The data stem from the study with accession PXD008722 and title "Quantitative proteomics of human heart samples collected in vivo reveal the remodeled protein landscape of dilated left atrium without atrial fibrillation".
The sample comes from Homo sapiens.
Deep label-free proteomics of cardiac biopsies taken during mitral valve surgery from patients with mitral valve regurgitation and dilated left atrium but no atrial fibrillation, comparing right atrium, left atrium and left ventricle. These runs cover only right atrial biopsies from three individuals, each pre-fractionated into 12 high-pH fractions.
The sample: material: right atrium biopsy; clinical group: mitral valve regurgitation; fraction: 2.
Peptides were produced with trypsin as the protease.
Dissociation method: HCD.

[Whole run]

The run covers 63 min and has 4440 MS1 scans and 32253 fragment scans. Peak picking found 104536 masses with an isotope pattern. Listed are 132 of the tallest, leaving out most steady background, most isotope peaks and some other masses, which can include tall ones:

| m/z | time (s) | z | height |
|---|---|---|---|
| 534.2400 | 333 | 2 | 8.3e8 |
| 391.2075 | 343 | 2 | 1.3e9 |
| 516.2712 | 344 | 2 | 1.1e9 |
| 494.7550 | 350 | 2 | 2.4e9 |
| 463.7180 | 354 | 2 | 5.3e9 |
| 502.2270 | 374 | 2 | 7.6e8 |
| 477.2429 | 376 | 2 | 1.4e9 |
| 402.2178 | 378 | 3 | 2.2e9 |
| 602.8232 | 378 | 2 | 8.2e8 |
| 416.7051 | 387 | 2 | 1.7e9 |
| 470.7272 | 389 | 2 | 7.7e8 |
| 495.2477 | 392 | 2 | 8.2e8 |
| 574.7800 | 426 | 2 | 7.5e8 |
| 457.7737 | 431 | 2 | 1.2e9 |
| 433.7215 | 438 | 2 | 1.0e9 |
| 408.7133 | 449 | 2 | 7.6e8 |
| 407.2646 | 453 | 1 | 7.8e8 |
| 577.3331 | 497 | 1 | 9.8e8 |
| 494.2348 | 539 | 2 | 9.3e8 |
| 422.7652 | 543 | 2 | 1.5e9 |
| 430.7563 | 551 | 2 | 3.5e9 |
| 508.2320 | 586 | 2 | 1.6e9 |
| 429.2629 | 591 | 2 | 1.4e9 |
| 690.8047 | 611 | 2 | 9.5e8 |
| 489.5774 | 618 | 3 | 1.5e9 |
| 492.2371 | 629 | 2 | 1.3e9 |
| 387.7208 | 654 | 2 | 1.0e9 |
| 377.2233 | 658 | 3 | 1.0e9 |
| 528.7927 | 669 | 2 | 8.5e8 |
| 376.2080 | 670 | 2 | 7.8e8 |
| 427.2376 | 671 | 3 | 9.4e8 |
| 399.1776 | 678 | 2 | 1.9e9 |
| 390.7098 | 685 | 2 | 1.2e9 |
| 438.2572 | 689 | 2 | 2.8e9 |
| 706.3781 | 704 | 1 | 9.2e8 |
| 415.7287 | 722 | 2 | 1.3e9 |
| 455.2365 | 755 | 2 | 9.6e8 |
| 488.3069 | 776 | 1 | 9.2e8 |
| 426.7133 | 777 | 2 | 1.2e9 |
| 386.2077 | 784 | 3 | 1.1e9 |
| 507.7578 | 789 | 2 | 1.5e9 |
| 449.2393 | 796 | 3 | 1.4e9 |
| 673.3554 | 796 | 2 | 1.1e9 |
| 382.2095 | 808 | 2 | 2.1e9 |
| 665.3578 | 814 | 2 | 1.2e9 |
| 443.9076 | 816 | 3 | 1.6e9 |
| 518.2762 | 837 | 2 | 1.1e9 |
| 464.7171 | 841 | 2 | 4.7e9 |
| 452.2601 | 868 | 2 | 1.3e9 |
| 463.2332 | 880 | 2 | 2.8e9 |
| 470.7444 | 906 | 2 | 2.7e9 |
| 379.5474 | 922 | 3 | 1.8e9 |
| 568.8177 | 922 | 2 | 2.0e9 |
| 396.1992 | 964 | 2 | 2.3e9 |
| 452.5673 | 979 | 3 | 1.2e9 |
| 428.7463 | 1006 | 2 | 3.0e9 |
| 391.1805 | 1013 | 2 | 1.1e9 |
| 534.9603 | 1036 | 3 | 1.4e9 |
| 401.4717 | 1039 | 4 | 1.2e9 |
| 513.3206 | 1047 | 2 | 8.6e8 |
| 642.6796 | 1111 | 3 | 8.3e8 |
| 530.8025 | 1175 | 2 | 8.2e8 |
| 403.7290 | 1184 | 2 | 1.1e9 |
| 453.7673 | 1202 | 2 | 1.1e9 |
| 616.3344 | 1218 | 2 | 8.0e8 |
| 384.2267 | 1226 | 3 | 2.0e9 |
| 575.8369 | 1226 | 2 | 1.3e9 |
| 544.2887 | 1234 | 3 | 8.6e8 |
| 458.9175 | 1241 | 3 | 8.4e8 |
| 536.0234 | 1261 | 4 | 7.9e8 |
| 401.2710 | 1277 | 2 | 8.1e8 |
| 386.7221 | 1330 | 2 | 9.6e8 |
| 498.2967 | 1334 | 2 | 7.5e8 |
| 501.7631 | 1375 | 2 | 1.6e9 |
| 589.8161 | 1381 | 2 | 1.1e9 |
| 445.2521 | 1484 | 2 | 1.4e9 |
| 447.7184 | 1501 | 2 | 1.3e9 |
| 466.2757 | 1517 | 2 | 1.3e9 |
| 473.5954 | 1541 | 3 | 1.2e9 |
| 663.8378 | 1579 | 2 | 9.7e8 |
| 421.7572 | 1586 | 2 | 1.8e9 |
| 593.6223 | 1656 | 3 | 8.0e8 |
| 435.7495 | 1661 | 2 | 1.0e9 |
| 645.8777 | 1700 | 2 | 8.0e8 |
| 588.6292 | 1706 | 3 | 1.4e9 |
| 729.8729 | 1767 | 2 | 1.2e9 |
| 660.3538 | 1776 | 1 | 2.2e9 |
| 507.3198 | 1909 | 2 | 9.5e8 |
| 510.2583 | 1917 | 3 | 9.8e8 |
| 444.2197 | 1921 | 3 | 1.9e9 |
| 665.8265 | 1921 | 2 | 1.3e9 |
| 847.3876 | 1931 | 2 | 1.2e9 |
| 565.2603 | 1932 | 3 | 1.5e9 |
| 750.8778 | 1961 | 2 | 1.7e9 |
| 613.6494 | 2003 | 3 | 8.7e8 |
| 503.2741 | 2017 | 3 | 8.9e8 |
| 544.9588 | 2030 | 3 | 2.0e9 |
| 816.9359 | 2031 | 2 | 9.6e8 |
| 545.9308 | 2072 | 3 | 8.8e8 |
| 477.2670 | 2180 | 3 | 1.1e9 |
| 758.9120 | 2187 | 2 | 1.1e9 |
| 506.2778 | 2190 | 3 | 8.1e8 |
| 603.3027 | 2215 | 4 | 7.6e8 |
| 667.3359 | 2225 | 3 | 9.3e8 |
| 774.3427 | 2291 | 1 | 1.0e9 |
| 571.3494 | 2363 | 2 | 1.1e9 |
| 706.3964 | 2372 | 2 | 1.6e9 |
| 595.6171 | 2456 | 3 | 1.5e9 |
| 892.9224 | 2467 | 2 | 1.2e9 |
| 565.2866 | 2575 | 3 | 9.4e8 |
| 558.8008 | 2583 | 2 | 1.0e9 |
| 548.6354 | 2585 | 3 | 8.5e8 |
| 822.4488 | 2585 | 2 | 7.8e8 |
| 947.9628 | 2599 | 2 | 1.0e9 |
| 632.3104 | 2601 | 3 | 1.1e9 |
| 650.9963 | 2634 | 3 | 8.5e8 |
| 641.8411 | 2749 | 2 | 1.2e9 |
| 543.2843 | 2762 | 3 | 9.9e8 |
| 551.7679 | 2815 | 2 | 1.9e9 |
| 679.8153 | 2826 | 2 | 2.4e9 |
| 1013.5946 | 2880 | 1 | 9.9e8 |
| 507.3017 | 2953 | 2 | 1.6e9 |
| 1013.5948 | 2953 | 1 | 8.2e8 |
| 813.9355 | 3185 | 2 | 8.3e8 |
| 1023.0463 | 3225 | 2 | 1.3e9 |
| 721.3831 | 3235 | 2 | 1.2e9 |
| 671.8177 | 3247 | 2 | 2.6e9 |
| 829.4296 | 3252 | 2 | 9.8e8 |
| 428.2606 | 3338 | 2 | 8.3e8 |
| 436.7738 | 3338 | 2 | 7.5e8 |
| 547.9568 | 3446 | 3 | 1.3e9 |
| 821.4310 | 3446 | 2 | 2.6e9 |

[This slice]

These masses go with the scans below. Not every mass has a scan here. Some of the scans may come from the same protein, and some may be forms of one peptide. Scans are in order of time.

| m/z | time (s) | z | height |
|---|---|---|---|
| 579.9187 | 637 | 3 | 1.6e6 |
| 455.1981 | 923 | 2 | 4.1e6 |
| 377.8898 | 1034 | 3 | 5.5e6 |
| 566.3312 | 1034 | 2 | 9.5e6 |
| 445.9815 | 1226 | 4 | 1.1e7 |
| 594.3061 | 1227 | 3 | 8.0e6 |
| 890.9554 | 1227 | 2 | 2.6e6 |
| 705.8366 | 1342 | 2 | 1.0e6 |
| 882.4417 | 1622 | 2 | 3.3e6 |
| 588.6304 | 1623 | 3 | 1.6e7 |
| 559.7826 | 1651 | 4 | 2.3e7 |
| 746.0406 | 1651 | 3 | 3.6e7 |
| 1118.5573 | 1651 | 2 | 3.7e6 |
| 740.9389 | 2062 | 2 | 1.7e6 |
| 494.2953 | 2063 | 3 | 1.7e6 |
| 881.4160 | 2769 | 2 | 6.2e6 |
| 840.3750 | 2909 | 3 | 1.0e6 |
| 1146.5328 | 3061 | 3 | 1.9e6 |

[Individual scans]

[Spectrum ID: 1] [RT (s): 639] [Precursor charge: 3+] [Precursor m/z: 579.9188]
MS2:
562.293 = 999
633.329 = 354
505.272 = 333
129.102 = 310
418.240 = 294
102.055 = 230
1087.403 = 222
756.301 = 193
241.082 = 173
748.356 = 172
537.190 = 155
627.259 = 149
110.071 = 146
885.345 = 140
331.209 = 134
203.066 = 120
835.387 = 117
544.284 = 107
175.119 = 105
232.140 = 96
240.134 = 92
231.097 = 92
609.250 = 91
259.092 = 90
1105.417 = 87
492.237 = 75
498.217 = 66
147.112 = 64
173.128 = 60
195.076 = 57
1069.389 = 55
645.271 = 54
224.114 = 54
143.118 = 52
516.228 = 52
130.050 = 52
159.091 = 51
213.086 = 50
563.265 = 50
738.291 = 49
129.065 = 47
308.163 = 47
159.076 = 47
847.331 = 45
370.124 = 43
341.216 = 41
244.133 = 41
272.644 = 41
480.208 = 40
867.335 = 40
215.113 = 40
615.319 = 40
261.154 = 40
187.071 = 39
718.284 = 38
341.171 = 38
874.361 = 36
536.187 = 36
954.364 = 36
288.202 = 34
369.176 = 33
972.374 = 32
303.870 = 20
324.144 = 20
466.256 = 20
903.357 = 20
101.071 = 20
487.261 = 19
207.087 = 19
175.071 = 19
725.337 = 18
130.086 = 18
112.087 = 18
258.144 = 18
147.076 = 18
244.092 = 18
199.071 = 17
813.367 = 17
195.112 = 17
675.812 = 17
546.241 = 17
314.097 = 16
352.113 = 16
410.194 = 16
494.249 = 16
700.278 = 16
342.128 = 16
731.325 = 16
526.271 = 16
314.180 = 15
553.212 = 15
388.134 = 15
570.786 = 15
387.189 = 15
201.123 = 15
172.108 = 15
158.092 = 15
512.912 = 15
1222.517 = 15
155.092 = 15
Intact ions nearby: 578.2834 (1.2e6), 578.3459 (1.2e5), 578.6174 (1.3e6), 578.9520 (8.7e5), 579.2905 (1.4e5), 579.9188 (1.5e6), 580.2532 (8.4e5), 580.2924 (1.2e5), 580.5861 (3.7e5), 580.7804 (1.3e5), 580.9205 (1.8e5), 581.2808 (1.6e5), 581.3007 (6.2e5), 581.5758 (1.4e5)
First choice: EEEKEEESDAGSSVGR (0.99)
Peak labels:
internal-AG-CO: 101.071
a1: 102.055
R-NH3 immonium: 112.087
internal-AG: 129.065
internal-SS-CO: 147.076
y1-NH3: 158.092
internal-DA-CO: 159.076
internal-SS: 175.071
y1: 175.119
internal-DA: 187.071
internal-SD: 203.066
y2-NH3: 215.113
a2: 231.097
y2: 232.140
internal-EK-H2O: 240.134
b2-H2O: 241.082
internal-DAG: 244.092
y5-H2O²⁺: 244.133
internal-EK: 258.144
b2: 259.092
y6-H2O²⁺: 272.644
y7-H2O²⁺: 308.163
y3-NH3: 314.180
y3: 331.209
internal-EEK-H2O: 369.176
b3-H2O: 370.124
internal-EEK: 387.189
b3: 388.134
y4: 418.240
y5-H2O: 487.261
b4-H2O: 498.217
y5: 505.272
b4: 516.228
y6-H2O: 544.284
b9²⁺: 553.212
y6: 562.293
y7-H2O: 615.319
b5-H2O: 627.259
y7: 633.329
b5: 645.271
y13²⁺: 675.812
y8-NH3: 731.325
y8: 748.356
b6-H2O: 756.301
y9: 835.387
b7-H2O: 885.345
b7: 903.357
b8-H2O: 972.374
b9-H2O: 1087.403
b9: 1105.417
y12: 1222.517

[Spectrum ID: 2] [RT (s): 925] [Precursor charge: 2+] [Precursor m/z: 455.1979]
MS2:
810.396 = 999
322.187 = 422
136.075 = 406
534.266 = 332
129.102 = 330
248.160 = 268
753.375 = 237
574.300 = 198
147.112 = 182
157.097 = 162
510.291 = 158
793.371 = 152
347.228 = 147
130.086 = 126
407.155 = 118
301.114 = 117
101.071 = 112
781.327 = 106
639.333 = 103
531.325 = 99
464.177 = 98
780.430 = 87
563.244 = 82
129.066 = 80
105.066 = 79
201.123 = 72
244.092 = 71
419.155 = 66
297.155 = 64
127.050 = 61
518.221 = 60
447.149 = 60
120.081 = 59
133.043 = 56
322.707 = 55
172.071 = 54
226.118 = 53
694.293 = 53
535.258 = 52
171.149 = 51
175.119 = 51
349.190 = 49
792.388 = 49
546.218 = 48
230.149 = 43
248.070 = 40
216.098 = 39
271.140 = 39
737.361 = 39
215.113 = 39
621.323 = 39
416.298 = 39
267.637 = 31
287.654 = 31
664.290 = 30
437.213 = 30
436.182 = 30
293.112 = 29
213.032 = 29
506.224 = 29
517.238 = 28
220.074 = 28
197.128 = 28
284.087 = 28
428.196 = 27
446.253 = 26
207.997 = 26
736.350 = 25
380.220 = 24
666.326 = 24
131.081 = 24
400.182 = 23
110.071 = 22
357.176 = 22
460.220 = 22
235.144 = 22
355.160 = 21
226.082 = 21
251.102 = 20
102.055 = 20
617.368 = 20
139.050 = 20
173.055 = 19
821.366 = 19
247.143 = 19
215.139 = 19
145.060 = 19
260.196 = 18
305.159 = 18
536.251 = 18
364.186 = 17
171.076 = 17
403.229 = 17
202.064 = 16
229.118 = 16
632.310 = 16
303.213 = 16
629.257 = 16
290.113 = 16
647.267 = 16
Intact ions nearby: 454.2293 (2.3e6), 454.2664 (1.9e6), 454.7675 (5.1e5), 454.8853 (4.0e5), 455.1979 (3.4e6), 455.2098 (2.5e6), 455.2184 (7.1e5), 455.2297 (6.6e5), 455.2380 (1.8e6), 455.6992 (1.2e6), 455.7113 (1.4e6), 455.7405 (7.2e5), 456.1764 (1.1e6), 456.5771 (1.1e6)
First choice: GASC[Carbamidomethyl]PDFR (0.99)
Peak labels:
a2: 101.071
F immonium: 120.081
b2: 129.066
C(cam) immonium: 133.043
y1: 175.119
b3: 216.098
y4²⁺: 267.637
y2-NH3: 305.159
y2: 322.187
y3: 437.213
y4-NH3: 517.238
y4: 534.266
y5: 694.293
y6: 781.327

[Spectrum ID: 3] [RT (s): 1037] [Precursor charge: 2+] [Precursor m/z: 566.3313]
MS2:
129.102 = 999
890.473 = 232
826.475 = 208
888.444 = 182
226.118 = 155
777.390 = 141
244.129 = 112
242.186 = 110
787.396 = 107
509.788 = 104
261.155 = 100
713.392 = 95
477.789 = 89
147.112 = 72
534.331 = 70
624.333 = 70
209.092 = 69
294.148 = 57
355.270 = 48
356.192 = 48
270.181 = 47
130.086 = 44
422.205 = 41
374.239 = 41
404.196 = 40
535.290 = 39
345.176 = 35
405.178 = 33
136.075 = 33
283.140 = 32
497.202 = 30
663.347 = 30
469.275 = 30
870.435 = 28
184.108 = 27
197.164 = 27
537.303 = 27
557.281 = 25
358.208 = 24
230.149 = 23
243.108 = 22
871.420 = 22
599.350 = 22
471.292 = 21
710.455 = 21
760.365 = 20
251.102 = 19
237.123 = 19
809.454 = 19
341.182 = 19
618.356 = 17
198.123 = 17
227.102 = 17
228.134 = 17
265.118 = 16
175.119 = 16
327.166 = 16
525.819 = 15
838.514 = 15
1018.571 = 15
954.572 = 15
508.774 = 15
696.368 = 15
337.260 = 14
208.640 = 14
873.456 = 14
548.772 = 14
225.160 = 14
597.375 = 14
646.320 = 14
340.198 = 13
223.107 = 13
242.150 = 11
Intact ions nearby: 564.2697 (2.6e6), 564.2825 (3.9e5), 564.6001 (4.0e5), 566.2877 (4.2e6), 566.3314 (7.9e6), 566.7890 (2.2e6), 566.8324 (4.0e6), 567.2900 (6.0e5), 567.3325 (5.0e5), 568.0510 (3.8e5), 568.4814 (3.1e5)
First choice: IKINQIQM[Oxidation]K (0.99)
Peak labels:
y1-H2O: 129.102
y1-NH3: 130.086
y1: 147.112
b2-NH3: 225.160
y2-CH4SO: 230.149
b2: 242.186
y2: 294.148
b3-H2O: 337.260
b3: 355.270
internal-INQ: 356.192
y3-CH4SO: 358.208
y3-H2O: 404.196
y3-NH3: 405.178
y3: 422.205
internal-INQI: 469.275
y4-CH4SO: 471.292
y8-CH4SO²⁺: 477.789
y8²⁺: 509.788
precursor-CH4SO²⁺: 534.331
y4: 535.290
b5: 597.375
y5-CH4SO: 599.350
y5-NH3: 646.320
y5: 663.347
b6: 710.455
y6-CH4SO: 713.392
y6-NH3: 760.365
y6: 777.390
y7-CH4SO: 826.475
b7: 838.514
y7-NH3: 873.456
y7: 890.473
y8-CH4SO: 954.572
y8: 1018.571

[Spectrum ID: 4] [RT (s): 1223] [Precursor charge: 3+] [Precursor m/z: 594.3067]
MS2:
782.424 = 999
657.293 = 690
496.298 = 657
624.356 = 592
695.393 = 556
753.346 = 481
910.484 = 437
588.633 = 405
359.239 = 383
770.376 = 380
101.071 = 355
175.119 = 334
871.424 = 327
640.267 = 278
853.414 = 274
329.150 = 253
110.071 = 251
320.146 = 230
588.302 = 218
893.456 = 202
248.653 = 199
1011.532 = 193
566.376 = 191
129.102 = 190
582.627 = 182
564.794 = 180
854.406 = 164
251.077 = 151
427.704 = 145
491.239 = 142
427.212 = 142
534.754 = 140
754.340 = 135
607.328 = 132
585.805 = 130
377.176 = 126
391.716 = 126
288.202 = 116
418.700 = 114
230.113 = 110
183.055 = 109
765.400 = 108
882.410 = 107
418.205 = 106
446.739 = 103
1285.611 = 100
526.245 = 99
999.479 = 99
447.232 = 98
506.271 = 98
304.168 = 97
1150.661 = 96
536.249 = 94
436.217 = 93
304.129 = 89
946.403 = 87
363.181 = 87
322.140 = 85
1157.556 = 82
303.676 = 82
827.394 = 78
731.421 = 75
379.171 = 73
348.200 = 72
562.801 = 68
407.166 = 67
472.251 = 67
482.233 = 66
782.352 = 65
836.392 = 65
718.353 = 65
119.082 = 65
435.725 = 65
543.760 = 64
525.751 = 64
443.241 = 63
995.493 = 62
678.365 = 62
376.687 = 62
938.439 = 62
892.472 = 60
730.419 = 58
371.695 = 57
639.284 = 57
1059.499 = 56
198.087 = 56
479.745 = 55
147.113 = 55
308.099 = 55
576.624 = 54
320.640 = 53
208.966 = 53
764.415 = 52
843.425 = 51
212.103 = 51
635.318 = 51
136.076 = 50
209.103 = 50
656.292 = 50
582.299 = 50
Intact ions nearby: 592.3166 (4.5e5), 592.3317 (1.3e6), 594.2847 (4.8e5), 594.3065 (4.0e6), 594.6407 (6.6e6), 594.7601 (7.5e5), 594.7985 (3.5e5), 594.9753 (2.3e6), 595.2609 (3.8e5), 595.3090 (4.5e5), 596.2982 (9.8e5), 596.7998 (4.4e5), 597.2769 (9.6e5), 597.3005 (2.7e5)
First choice: QQREDITQSAQHALR (0.99)
Peak labels:
a1: 101.071
H immonium: 110.071
y1: 175.119
internal-HA: 209.103
internal-TQ-H2O: 212.103
internal-TQ: 230.113
y4²⁺: 248.653
y2: 288.202
y5-NH3²⁺: 304.168
b5-H2O²⁺: 320.146
b5-NH3²⁺: 320.640
b5²⁺: 329.150
y6²⁺: 348.200
y3: 359.239
b6-H2O²⁺: 376.687
b6-NH3²⁺: 377.176
y7²⁺: 391.716
b7-H2O²⁺: 427.212
b7-NH3²⁺: 427.704
b7²⁺: 436.217
y8-H2O²⁺: 446.739
y8-NH3²⁺: 447.232
b8-H2O²⁺: 491.239
y4: 496.298
y9²⁺: 506.271
b9-H2O²⁺: 534.754
b9²⁺: 543.760
precursor-H2O³⁺: 588.302
precursor-NH3³⁺: 588.633
y5-NH3: 607.328
y5: 624.356
b5-H2O: 639.284
b5-NH3: 640.267
b5: 657.293
y6-NH3: 678.365
y6: 695.393
b6-NH3: 753.346
y7-H2O: 764.415
y7-NH3: 765.400
b6: 770.376
y7: 782.424
a7: 843.425
b7-H2O: 853.414
b7-NH3: 854.406
b7: 871.424
y8-H2O: 892.472
y8-NH3: 893.456
y8: 910.484
b8: 999.479
y9: 1011.532
b10: 1157.556
b11: 1285.611

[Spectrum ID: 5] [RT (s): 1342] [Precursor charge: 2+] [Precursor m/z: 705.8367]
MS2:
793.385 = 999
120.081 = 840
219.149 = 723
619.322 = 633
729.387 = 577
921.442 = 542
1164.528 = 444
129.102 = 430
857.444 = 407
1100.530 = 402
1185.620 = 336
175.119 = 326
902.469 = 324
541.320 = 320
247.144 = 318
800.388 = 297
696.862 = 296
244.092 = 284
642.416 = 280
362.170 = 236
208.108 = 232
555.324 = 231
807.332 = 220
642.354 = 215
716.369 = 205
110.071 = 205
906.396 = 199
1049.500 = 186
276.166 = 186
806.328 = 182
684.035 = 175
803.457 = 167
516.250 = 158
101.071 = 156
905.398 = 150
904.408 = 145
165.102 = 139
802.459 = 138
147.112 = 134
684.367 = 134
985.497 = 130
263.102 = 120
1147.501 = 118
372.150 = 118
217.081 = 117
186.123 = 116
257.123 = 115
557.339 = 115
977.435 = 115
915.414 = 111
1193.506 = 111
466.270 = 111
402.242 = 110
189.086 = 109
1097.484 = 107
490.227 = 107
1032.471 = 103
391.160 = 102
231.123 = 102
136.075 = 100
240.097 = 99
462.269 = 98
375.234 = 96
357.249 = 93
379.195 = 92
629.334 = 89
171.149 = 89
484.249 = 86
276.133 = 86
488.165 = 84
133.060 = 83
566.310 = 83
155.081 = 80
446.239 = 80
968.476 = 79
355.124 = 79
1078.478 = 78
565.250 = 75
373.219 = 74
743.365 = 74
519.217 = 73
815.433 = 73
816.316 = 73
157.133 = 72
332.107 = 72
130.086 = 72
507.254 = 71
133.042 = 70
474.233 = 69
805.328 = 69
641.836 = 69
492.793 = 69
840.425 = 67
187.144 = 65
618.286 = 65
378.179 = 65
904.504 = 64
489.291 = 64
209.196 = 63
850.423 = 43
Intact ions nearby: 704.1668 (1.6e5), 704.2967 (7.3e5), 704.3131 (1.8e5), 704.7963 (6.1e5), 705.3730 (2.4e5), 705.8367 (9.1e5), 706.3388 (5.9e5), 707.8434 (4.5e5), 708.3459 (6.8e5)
First choice: VFDQQSSPM[Oxidation]VTR (0.99)
Peak labels:
Q immonium: 101.071
F immonium: 120.081
y1: 175.119
a2: 219.149
b2: 247.144
y2: 276.166
b3: 362.170
internal-DQQ: 372.150
y3: 375.234
internal-FDQ: 391.160
b4: 490.227
y9-H2O²⁺: 516.250
internal-FDQQ: 519.217
y5-CH4SO: 555.324
b5: 618.286
y5: 619.322
y6-CH4SO: 642.354
y7-CH4SO: 729.387
y7: 793.385
y8-CH4SO: 857.444
y8-NH3: 904.408
y8: 921.442
y9-CH4SO: 985.497
y9-NH3: 1032.471
y9: 1049.500
y10-CH4SO: 1100.530
y10-NH3: 1147.501
y10: 1164.528

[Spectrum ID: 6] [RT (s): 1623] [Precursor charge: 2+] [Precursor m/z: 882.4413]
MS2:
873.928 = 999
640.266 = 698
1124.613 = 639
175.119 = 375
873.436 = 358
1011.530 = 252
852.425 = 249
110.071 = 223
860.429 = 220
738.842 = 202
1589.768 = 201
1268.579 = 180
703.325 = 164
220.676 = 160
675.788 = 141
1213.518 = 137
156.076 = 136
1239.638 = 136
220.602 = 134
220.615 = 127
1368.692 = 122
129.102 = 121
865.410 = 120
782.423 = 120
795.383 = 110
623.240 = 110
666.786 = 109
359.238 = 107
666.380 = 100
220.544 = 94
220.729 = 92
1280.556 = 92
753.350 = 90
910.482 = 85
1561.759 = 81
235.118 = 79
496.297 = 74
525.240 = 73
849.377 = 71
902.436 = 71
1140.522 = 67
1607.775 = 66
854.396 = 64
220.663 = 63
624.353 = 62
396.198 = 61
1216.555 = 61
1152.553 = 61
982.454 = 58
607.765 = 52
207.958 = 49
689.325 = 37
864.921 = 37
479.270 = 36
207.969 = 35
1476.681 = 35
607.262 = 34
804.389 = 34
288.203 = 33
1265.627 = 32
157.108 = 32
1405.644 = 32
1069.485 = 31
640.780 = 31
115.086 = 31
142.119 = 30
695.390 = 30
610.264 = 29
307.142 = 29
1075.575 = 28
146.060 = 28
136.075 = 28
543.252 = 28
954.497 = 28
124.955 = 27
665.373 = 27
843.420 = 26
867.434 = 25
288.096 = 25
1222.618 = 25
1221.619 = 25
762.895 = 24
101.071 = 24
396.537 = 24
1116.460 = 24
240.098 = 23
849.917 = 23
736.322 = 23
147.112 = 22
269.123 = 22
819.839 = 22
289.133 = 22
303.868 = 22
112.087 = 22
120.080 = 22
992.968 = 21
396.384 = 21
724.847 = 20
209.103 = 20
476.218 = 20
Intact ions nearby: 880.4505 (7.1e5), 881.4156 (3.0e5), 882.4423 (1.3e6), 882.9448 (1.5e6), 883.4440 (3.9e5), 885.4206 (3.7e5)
Against scan 4, this peptide measures about 17.03 Da lighter. Recurring here: that scan's y2, y3, y4, y5, y6, y7, y8 and y9. Moved by the same mass: that scan's b5 to 640.266, b6 to 753.350, b7 to 854.396, b8 to 982.454, b10 to 1140.522.
First choice: [Gln->pyro-Glu]-QQREDITQSAQHALR (0.99)
Peak labels:
Q immonium: 101.071
H immonium: 110.071
R-NH3 immonium: 112.087
y1-H2O: 157.108
y1: 175.119
internal-HA: 209.103
b2: 240.098
y2: 288.203
y3: 359.238
b3: 396.198
y4-NH3: 479.270
y4: 496.297
b4: 525.240
b5-NH3: 623.240
y5: 624.353
b5: 640.266
y6: 695.390
b12²⁺: 703.325
b6-NH3: 736.322
b13²⁺: 738.842
b6: 753.350
y13²⁺: 762.895
y7: 782.423
b14²⁺: 795.383
b7: 854.396
precursor-H2O²⁺: 873.436
precursor-NH3²⁺: 873.928
y8: 910.482
b8: 982.454
y9: 1011.530
b9: 1069.485
y10: 1124.613
b10: 1140.522
y11-H2O: 1221.619
y11-NH3: 1222.618
y11: 1239.638
b11: 1268.579
y12: 1368.692
b12: 1405.644
b13: 1476.681
a14: 1561.759
b14: 1589.768

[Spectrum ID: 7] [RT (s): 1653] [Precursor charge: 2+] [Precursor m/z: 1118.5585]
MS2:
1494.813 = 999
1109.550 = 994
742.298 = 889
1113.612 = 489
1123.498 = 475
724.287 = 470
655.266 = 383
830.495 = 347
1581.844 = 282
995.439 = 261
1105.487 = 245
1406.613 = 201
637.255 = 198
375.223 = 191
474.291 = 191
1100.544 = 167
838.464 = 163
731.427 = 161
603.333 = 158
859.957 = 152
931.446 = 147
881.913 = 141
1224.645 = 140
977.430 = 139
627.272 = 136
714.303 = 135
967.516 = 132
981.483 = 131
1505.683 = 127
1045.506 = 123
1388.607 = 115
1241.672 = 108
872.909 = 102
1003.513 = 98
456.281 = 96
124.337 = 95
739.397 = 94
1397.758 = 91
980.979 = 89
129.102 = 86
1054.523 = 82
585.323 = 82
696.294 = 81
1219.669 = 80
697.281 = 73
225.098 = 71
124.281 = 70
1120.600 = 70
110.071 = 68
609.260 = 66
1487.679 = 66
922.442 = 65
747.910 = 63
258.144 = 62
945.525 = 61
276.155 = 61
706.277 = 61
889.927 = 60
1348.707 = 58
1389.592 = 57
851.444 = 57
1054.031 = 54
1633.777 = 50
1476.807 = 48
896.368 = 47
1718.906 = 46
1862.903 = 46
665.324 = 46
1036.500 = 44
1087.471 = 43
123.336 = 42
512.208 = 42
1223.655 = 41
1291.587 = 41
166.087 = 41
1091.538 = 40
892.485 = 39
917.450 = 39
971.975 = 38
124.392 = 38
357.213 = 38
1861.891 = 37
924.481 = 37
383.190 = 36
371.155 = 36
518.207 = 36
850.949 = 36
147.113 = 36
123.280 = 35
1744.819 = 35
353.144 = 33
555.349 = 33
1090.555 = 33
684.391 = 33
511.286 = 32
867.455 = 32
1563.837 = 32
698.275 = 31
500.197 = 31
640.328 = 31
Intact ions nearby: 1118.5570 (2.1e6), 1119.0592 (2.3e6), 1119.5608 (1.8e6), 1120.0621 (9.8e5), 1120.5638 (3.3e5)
First choice: ETGTEHSPGVQPADVKEVVEK (0.99)
Peak labels:
H immonium: 110.071
y1-H2O: 129.102
y1: 147.113
internal-HS: 225.098
y2-H2O: 258.144
y2: 276.155
y3-H2O: 357.213
b4-H2O: 371.155
y3: 375.223
internal-PADV: 383.190
y4-H2O: 456.281
y4: 474.291
b5-H2O: 500.197
internal-PADVK: 511.286
b5: 518.207
y5-H2O: 585.323
y5: 603.333
a6: 627.272
b6-H2O: 637.255
internal-PADVKE: 640.328
b6: 655.266
a7: 714.303
b7-H2O: 724.287
y6: 731.427
y14-NH3²⁺: 739.397
b7: 742.298
y14²⁺: 747.910
y7: 830.495
y16-H2O²⁺: 850.949
y16-NH3²⁺: 851.444
y16²⁺: 859.957
b17-H2O²⁺: 872.909
b17²⁺: 881.913
b9: 896.368
b18-H2O²⁺: 922.442
y17²⁺: 924.481
b18²⁺: 931.446
y8: 945.525
b19-H2O²⁺: 971.975
b10-H2O: 977.430
b19²⁺: 980.979
b19²⁺+i: 981.483
b10: 995.439
y19²⁺: 1003.513
b20-H2O²⁺: 1036.500
b20²⁺: 1045.506
y20²⁺: 1054.031
b11-H2O: 1105.487
precursor-H2O²⁺: 1109.550
y10: 1113.612
b11: 1123.498
y11-H2O: 1223.655
y11-NH3: 1224.645
y11: 1241.672
b13: 1291.587
b14-H2O: 1388.607
b14-NH3: 1389.592
y13: 1397.758
b14: 1406.613
y14-H2O: 1476.807
b15-H2O: 1487.679
y14: 1494.813
b15: 1505.683
y15-H2O: 1563.837
y15: 1581.844
b16: 1633.777
y16: 1718.906
b17-H2O: 1744.819
b18: 1861.891
b18+i: 1862.903

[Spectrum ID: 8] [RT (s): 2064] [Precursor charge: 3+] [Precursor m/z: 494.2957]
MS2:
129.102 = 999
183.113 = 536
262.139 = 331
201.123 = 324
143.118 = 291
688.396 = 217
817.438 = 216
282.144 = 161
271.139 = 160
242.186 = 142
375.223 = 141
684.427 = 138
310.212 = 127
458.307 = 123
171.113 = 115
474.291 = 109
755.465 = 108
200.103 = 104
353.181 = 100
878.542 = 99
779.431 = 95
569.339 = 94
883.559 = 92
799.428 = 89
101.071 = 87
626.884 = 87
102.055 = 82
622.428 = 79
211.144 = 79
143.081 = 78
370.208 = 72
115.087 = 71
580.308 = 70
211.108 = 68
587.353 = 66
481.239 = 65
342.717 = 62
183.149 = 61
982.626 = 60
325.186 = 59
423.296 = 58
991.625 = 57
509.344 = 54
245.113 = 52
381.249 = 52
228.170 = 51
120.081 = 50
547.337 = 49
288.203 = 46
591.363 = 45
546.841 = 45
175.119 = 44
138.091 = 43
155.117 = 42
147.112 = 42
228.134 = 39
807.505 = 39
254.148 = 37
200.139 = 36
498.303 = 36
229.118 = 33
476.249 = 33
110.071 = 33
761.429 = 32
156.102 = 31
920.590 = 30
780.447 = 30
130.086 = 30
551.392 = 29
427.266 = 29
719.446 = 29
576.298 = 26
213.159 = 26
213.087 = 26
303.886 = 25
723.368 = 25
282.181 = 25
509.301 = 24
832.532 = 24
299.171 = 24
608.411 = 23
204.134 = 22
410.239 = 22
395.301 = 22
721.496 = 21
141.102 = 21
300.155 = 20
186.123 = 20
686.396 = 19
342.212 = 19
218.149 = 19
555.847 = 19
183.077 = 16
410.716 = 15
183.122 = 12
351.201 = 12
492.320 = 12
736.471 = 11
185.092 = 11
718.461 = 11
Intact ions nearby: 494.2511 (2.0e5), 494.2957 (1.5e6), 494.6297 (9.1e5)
First choice: EVAAQVKAPLVLKD (0.99)
Peak labels:
Q immonium: 101.071
a1: 102.055
a2: 201.123
b2-H2O: 211.108
b2: 229.118
y2-NH3: 245.113
y2: 262.139
internal-AAQ: 271.139
b3-H2O: 282.144
internal-APL: 282.181
internal-AQV: 299.171
b3: 300.155
internal-PLV: 310.212
y6²⁺: 342.717
b4-H2O: 353.181
internal-VAAQ: 370.208
y3: 375.223
internal-APLV: 381.249
internal-PLVL: 423.296
internal-AQVK: 427.266
y4: 474.291
b5-H2O: 481.239
y10-H2O²⁺: 546.841
y10-NH3²⁺: 547.337
internal-PLVLK: 551.392
y10²⁺: 555.847
b6-H2O: 580.308
y11²⁺: 591.363
y12²⁺: 626.884
y6: 684.427
y7: 755.465
y8: 883.559
y9: 982.626

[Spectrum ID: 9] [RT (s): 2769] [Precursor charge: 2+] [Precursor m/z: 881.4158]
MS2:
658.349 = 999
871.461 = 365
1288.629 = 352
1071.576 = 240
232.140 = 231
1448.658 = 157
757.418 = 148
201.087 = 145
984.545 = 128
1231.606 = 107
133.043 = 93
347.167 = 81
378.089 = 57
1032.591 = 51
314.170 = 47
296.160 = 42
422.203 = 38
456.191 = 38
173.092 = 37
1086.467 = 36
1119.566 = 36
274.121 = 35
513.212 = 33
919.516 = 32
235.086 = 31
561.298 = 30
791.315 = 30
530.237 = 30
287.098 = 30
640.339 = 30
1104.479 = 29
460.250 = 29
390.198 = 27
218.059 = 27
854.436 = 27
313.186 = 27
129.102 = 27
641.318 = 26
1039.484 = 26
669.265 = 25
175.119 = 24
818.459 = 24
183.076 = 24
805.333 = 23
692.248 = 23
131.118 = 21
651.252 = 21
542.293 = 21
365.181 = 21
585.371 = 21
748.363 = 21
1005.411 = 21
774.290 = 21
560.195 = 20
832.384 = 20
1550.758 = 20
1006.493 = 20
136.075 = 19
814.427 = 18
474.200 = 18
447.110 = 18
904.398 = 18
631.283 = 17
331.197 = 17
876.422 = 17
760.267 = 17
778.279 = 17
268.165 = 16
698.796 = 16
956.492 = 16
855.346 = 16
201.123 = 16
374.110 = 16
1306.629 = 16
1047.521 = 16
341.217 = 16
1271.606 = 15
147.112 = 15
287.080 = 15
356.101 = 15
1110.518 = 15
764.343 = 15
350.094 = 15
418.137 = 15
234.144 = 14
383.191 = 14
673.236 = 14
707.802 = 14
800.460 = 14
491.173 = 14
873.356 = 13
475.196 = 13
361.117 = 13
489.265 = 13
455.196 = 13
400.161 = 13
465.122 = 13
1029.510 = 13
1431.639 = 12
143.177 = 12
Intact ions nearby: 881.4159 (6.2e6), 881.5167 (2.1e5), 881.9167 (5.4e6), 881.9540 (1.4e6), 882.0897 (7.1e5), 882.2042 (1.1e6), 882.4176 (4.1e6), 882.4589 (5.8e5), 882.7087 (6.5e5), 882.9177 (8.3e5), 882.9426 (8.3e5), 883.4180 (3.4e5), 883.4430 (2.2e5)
First choice: EALC[Carbamidomethyl]GC[Carbamidomethyl]SINVPTLDGR (0.95)
Peak labels:
C(cam) immonium: 133.043
a2: 173.092
y1: 175.119
b2-H2O: 183.076
b2: 201.087
internal-SI: 201.123
internal-C[Carbamidomethyl]G: 218.059
y2: 232.140
internal-LC[Carbamidomethyl]: 274.121
b3-H2O: 296.160
b3: 314.170
y3: 347.167
internal-C[Carbamidomethyl]GC[Carbamidomethyl]: 378.089
b4-H2O: 456.191
y4: 460.250
internal-C[Carbamidomethyl]GC[Carbamidomethyl]S: 465.122
b4: 474.200
internal-C[Carbamidomethyl]SIN: 475.196
internal-LC[Carbamidomethyl]GC[Carbamidomethyl]: 491.173
b5-H2O: 513.212
y5: 561.298
y6-H2O: 640.339
y6-NH3: 641.318
y6: 658.349
b6-H2O: 673.236
y7: 757.418
b7-H2O: 760.267
b7: 778.279
y8-NH3: 854.436
y8: 871.461
b8-H2O: 873.356
y9: 984.545
b9: 1005.411
y10: 1071.576
b10-H2O: 1086.467
b10: 1104.479
y11: 1231.606
y12-NH3: 1271.606
y12: 1288.629
y13-NH3: 1431.639
y13: 1448.658
Probable second peptide in the scan: RTLTISQC[Carbamidomethyl]SLADDAAYQC[Carbamidomethyl]VVGGEK (3+), giving y1 147.112, y4 390.198, y5 489.265, b5 585.371, y7 748.363, b7 800.460, y8 876.422, y9 1039.484, b9 1047.521, y10 1110.518

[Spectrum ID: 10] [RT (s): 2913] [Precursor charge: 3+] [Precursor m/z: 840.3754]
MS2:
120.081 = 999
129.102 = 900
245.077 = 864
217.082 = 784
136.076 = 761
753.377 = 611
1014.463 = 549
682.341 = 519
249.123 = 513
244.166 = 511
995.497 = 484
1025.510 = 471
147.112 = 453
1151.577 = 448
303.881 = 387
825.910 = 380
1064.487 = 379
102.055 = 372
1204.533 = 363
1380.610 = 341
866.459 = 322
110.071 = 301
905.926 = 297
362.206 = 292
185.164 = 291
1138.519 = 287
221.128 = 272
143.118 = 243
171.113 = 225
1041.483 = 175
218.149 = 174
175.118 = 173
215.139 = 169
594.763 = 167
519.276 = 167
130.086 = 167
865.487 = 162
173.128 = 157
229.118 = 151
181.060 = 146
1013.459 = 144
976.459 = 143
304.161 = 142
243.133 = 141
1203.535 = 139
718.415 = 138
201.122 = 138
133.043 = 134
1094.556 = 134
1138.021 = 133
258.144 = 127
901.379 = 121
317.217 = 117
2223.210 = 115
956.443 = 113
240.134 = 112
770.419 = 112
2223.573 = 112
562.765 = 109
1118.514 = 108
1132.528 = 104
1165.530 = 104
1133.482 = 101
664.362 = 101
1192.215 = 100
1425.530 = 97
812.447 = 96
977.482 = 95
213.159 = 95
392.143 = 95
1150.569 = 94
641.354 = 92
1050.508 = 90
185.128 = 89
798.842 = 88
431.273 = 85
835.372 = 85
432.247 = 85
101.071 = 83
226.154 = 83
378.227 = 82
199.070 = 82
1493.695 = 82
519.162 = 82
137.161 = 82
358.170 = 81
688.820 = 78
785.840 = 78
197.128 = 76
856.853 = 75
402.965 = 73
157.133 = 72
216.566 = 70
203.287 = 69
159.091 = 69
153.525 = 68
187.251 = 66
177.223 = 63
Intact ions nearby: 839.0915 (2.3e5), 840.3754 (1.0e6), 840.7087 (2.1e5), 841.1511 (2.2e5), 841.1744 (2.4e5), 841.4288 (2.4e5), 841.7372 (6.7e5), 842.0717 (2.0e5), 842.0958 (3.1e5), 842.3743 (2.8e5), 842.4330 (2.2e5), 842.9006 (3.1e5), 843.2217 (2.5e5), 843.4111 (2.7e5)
First choice: DEFTN[Deamidated]TC[Carbamidomethyl]PSDKEVEIAYSDVAK (0.90)
Peak labels:
E immonium: 102.055
F immonium: 120.081
y1-H2O: 129.102
y1-NH3: 130.086
C(cam) immonium: 133.043
Y immonium: 136.076
y1: 147.112
y2-NH3: 201.122
a2: 217.082
y2: 218.149
b2: 245.077
y3: 317.217
b3: 392.143
y4: 432.247
y5: 519.276
y6: 682.341
y7: 753.377
y15²⁺: 825.910
y8: 866.459
y16²⁺: 905.926
y17²⁺: 956.443
y9-H2O: 977.482
y9: 995.497
y19²⁺: 1064.487
y20²⁺: 1138.021
y20²⁺+i: 1138.519
b12: 1425.530

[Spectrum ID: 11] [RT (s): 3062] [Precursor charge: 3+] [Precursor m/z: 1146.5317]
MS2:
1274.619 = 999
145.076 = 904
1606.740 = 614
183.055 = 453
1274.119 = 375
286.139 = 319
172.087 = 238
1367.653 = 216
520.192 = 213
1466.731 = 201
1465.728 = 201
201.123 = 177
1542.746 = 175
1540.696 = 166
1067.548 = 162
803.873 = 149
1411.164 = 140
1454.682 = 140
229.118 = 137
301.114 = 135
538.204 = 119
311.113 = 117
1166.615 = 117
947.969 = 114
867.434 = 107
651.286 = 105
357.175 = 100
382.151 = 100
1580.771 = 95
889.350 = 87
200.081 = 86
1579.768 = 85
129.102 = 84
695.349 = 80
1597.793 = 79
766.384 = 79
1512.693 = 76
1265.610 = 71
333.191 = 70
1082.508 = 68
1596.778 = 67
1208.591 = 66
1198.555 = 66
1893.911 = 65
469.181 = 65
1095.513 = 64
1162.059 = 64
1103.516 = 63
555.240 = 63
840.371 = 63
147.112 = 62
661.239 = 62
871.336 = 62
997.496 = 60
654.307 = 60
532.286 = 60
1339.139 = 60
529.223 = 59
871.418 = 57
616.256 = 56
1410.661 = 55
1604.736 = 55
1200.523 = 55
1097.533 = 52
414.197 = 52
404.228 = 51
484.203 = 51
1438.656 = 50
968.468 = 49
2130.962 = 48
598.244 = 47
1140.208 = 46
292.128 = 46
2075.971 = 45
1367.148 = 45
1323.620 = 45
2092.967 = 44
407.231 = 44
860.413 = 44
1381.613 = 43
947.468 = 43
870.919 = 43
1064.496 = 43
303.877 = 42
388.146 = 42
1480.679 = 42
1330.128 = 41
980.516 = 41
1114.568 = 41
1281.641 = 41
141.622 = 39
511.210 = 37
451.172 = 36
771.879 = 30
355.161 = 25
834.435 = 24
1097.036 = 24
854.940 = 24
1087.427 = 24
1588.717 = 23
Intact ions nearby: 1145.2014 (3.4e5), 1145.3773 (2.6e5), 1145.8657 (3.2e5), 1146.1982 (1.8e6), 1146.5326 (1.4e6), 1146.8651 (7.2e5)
First choice: DLGAGDSSGEPGAEEAVGEKN[Deamidated]PSDVSLTAYQAWK isolated at M+1 (0.85); else DLGAGDSSGEPGAEEAVGEKNPSDVSLTAYQAWK isolated at M+2 (0.05)
A deamidated peptide is hard to tell from a heavier isotope of the unmodified one.
Peak labels for the first candidate:
y1-H2O: 129.102
y1: 147.112
a2: 201.123
b2: 229.118
b3: 286.139
internal-YQ: 292.128
internal-GAGD: 301.114
y2: 333.191
internal-EPGA: 355.161
b4: 357.175
y3: 404.228
b5: 414.197
internal-PGAEE: 484.203
b6-H2O: 511.210
b6: 529.223
y4: 532.286
internal-PGAEEA: 555.240
b7-H2O: 598.244
b7: 616.256
y5: 695.349
y6: 766.384
y7: 867.434
b10-H2O: 871.336
b10: 889.350
y17²⁺: 947.969
y8: 980.516
y18²⁺: 997.496
y9: 1067.548
y20²⁺: 1097.533
y21²⁺: 1162.059
y10: 1166.615
y24-H2O²⁺: 1265.610
y24²⁺: 1274.619
y11: 1281.641
y25-H2O²⁺: 1330.128
y25²⁺: 1339.139
y26²⁺: 1367.653
y27²⁺: 1411.164
y28²⁺: 1454.682
y13: 1465.728
y13+i: 1466.731
y30²⁺: 1540.696
y32²⁺: 1604.736

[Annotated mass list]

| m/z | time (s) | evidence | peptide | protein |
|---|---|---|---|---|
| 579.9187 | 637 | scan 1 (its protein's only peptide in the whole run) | EEEKEEESDAGSSVGR | STYXL2 (rests on one peptide) |
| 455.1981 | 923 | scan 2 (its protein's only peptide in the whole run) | GASC[Carbamidomethyl]PDFR | FAM98C (rests on one peptide) |
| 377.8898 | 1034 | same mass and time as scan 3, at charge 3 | IKINQIQM[Oxidation]K | CUL4A (or a close relative) |
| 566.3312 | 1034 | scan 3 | IKINQIQM[Oxidation]K | CUL4A (or a close relative) |
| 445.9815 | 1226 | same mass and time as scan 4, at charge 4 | QQREDITQSAQHALR | ILF3 |
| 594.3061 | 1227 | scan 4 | QQREDITQSAQHALR | ILF3 |
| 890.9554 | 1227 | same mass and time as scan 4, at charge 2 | QQREDITQSAQHALR | ILF3 |
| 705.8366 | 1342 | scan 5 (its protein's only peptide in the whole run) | VFDQQSSPM[Oxidation]VTR | INPPL1 (rests on one peptide) |
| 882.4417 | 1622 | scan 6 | [Gln->pyro-Glu]-QQREDITQSAQHALR | ILF3 |
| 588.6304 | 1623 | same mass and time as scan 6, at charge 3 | [Gln->pyro-Glu]-QQREDITQSAQHALR | ILF3 |
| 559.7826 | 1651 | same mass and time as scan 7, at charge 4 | ETGTEHSPGVQPADVKEVVEK | AAMDC |
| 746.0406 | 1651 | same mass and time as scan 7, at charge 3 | ETGTEHSPGVQPADVKEVVEK | AAMDC |
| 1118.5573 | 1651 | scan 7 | ETGTEHSPGVQPADVKEVVEK | AAMDC |
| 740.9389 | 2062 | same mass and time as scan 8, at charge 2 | EVAAQVKAPLVLKD | PARK7 |
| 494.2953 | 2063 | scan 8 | EVAAQVKAPLVLKD | PARK7 |
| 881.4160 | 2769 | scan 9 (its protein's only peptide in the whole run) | EALC[Carbamidomethyl]GC[Carbamidomethyl]SINVPTLDGR | DNAJB4 (rests on one peptide) |
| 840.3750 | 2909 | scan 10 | DEFTN[Deamidated]TC[Carbamidomethyl]PSDKEVEIAYSDVAK | CLIC4 |
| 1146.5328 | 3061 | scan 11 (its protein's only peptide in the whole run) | DLGAGDSSGEPGAEEAVGEKN[Deamidated]PSDVSLTAYQAWK isolated at M+1 | STYXL2 (rests on one peptide) |

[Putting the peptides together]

- Scans 1 and 11: 2 peptides of Serine/threonine/tyrosine-interacting-like protein 2 (STYXL2, Q5VZP5). These scans cover residues 414-429 and 560-593 of its 1158 residues.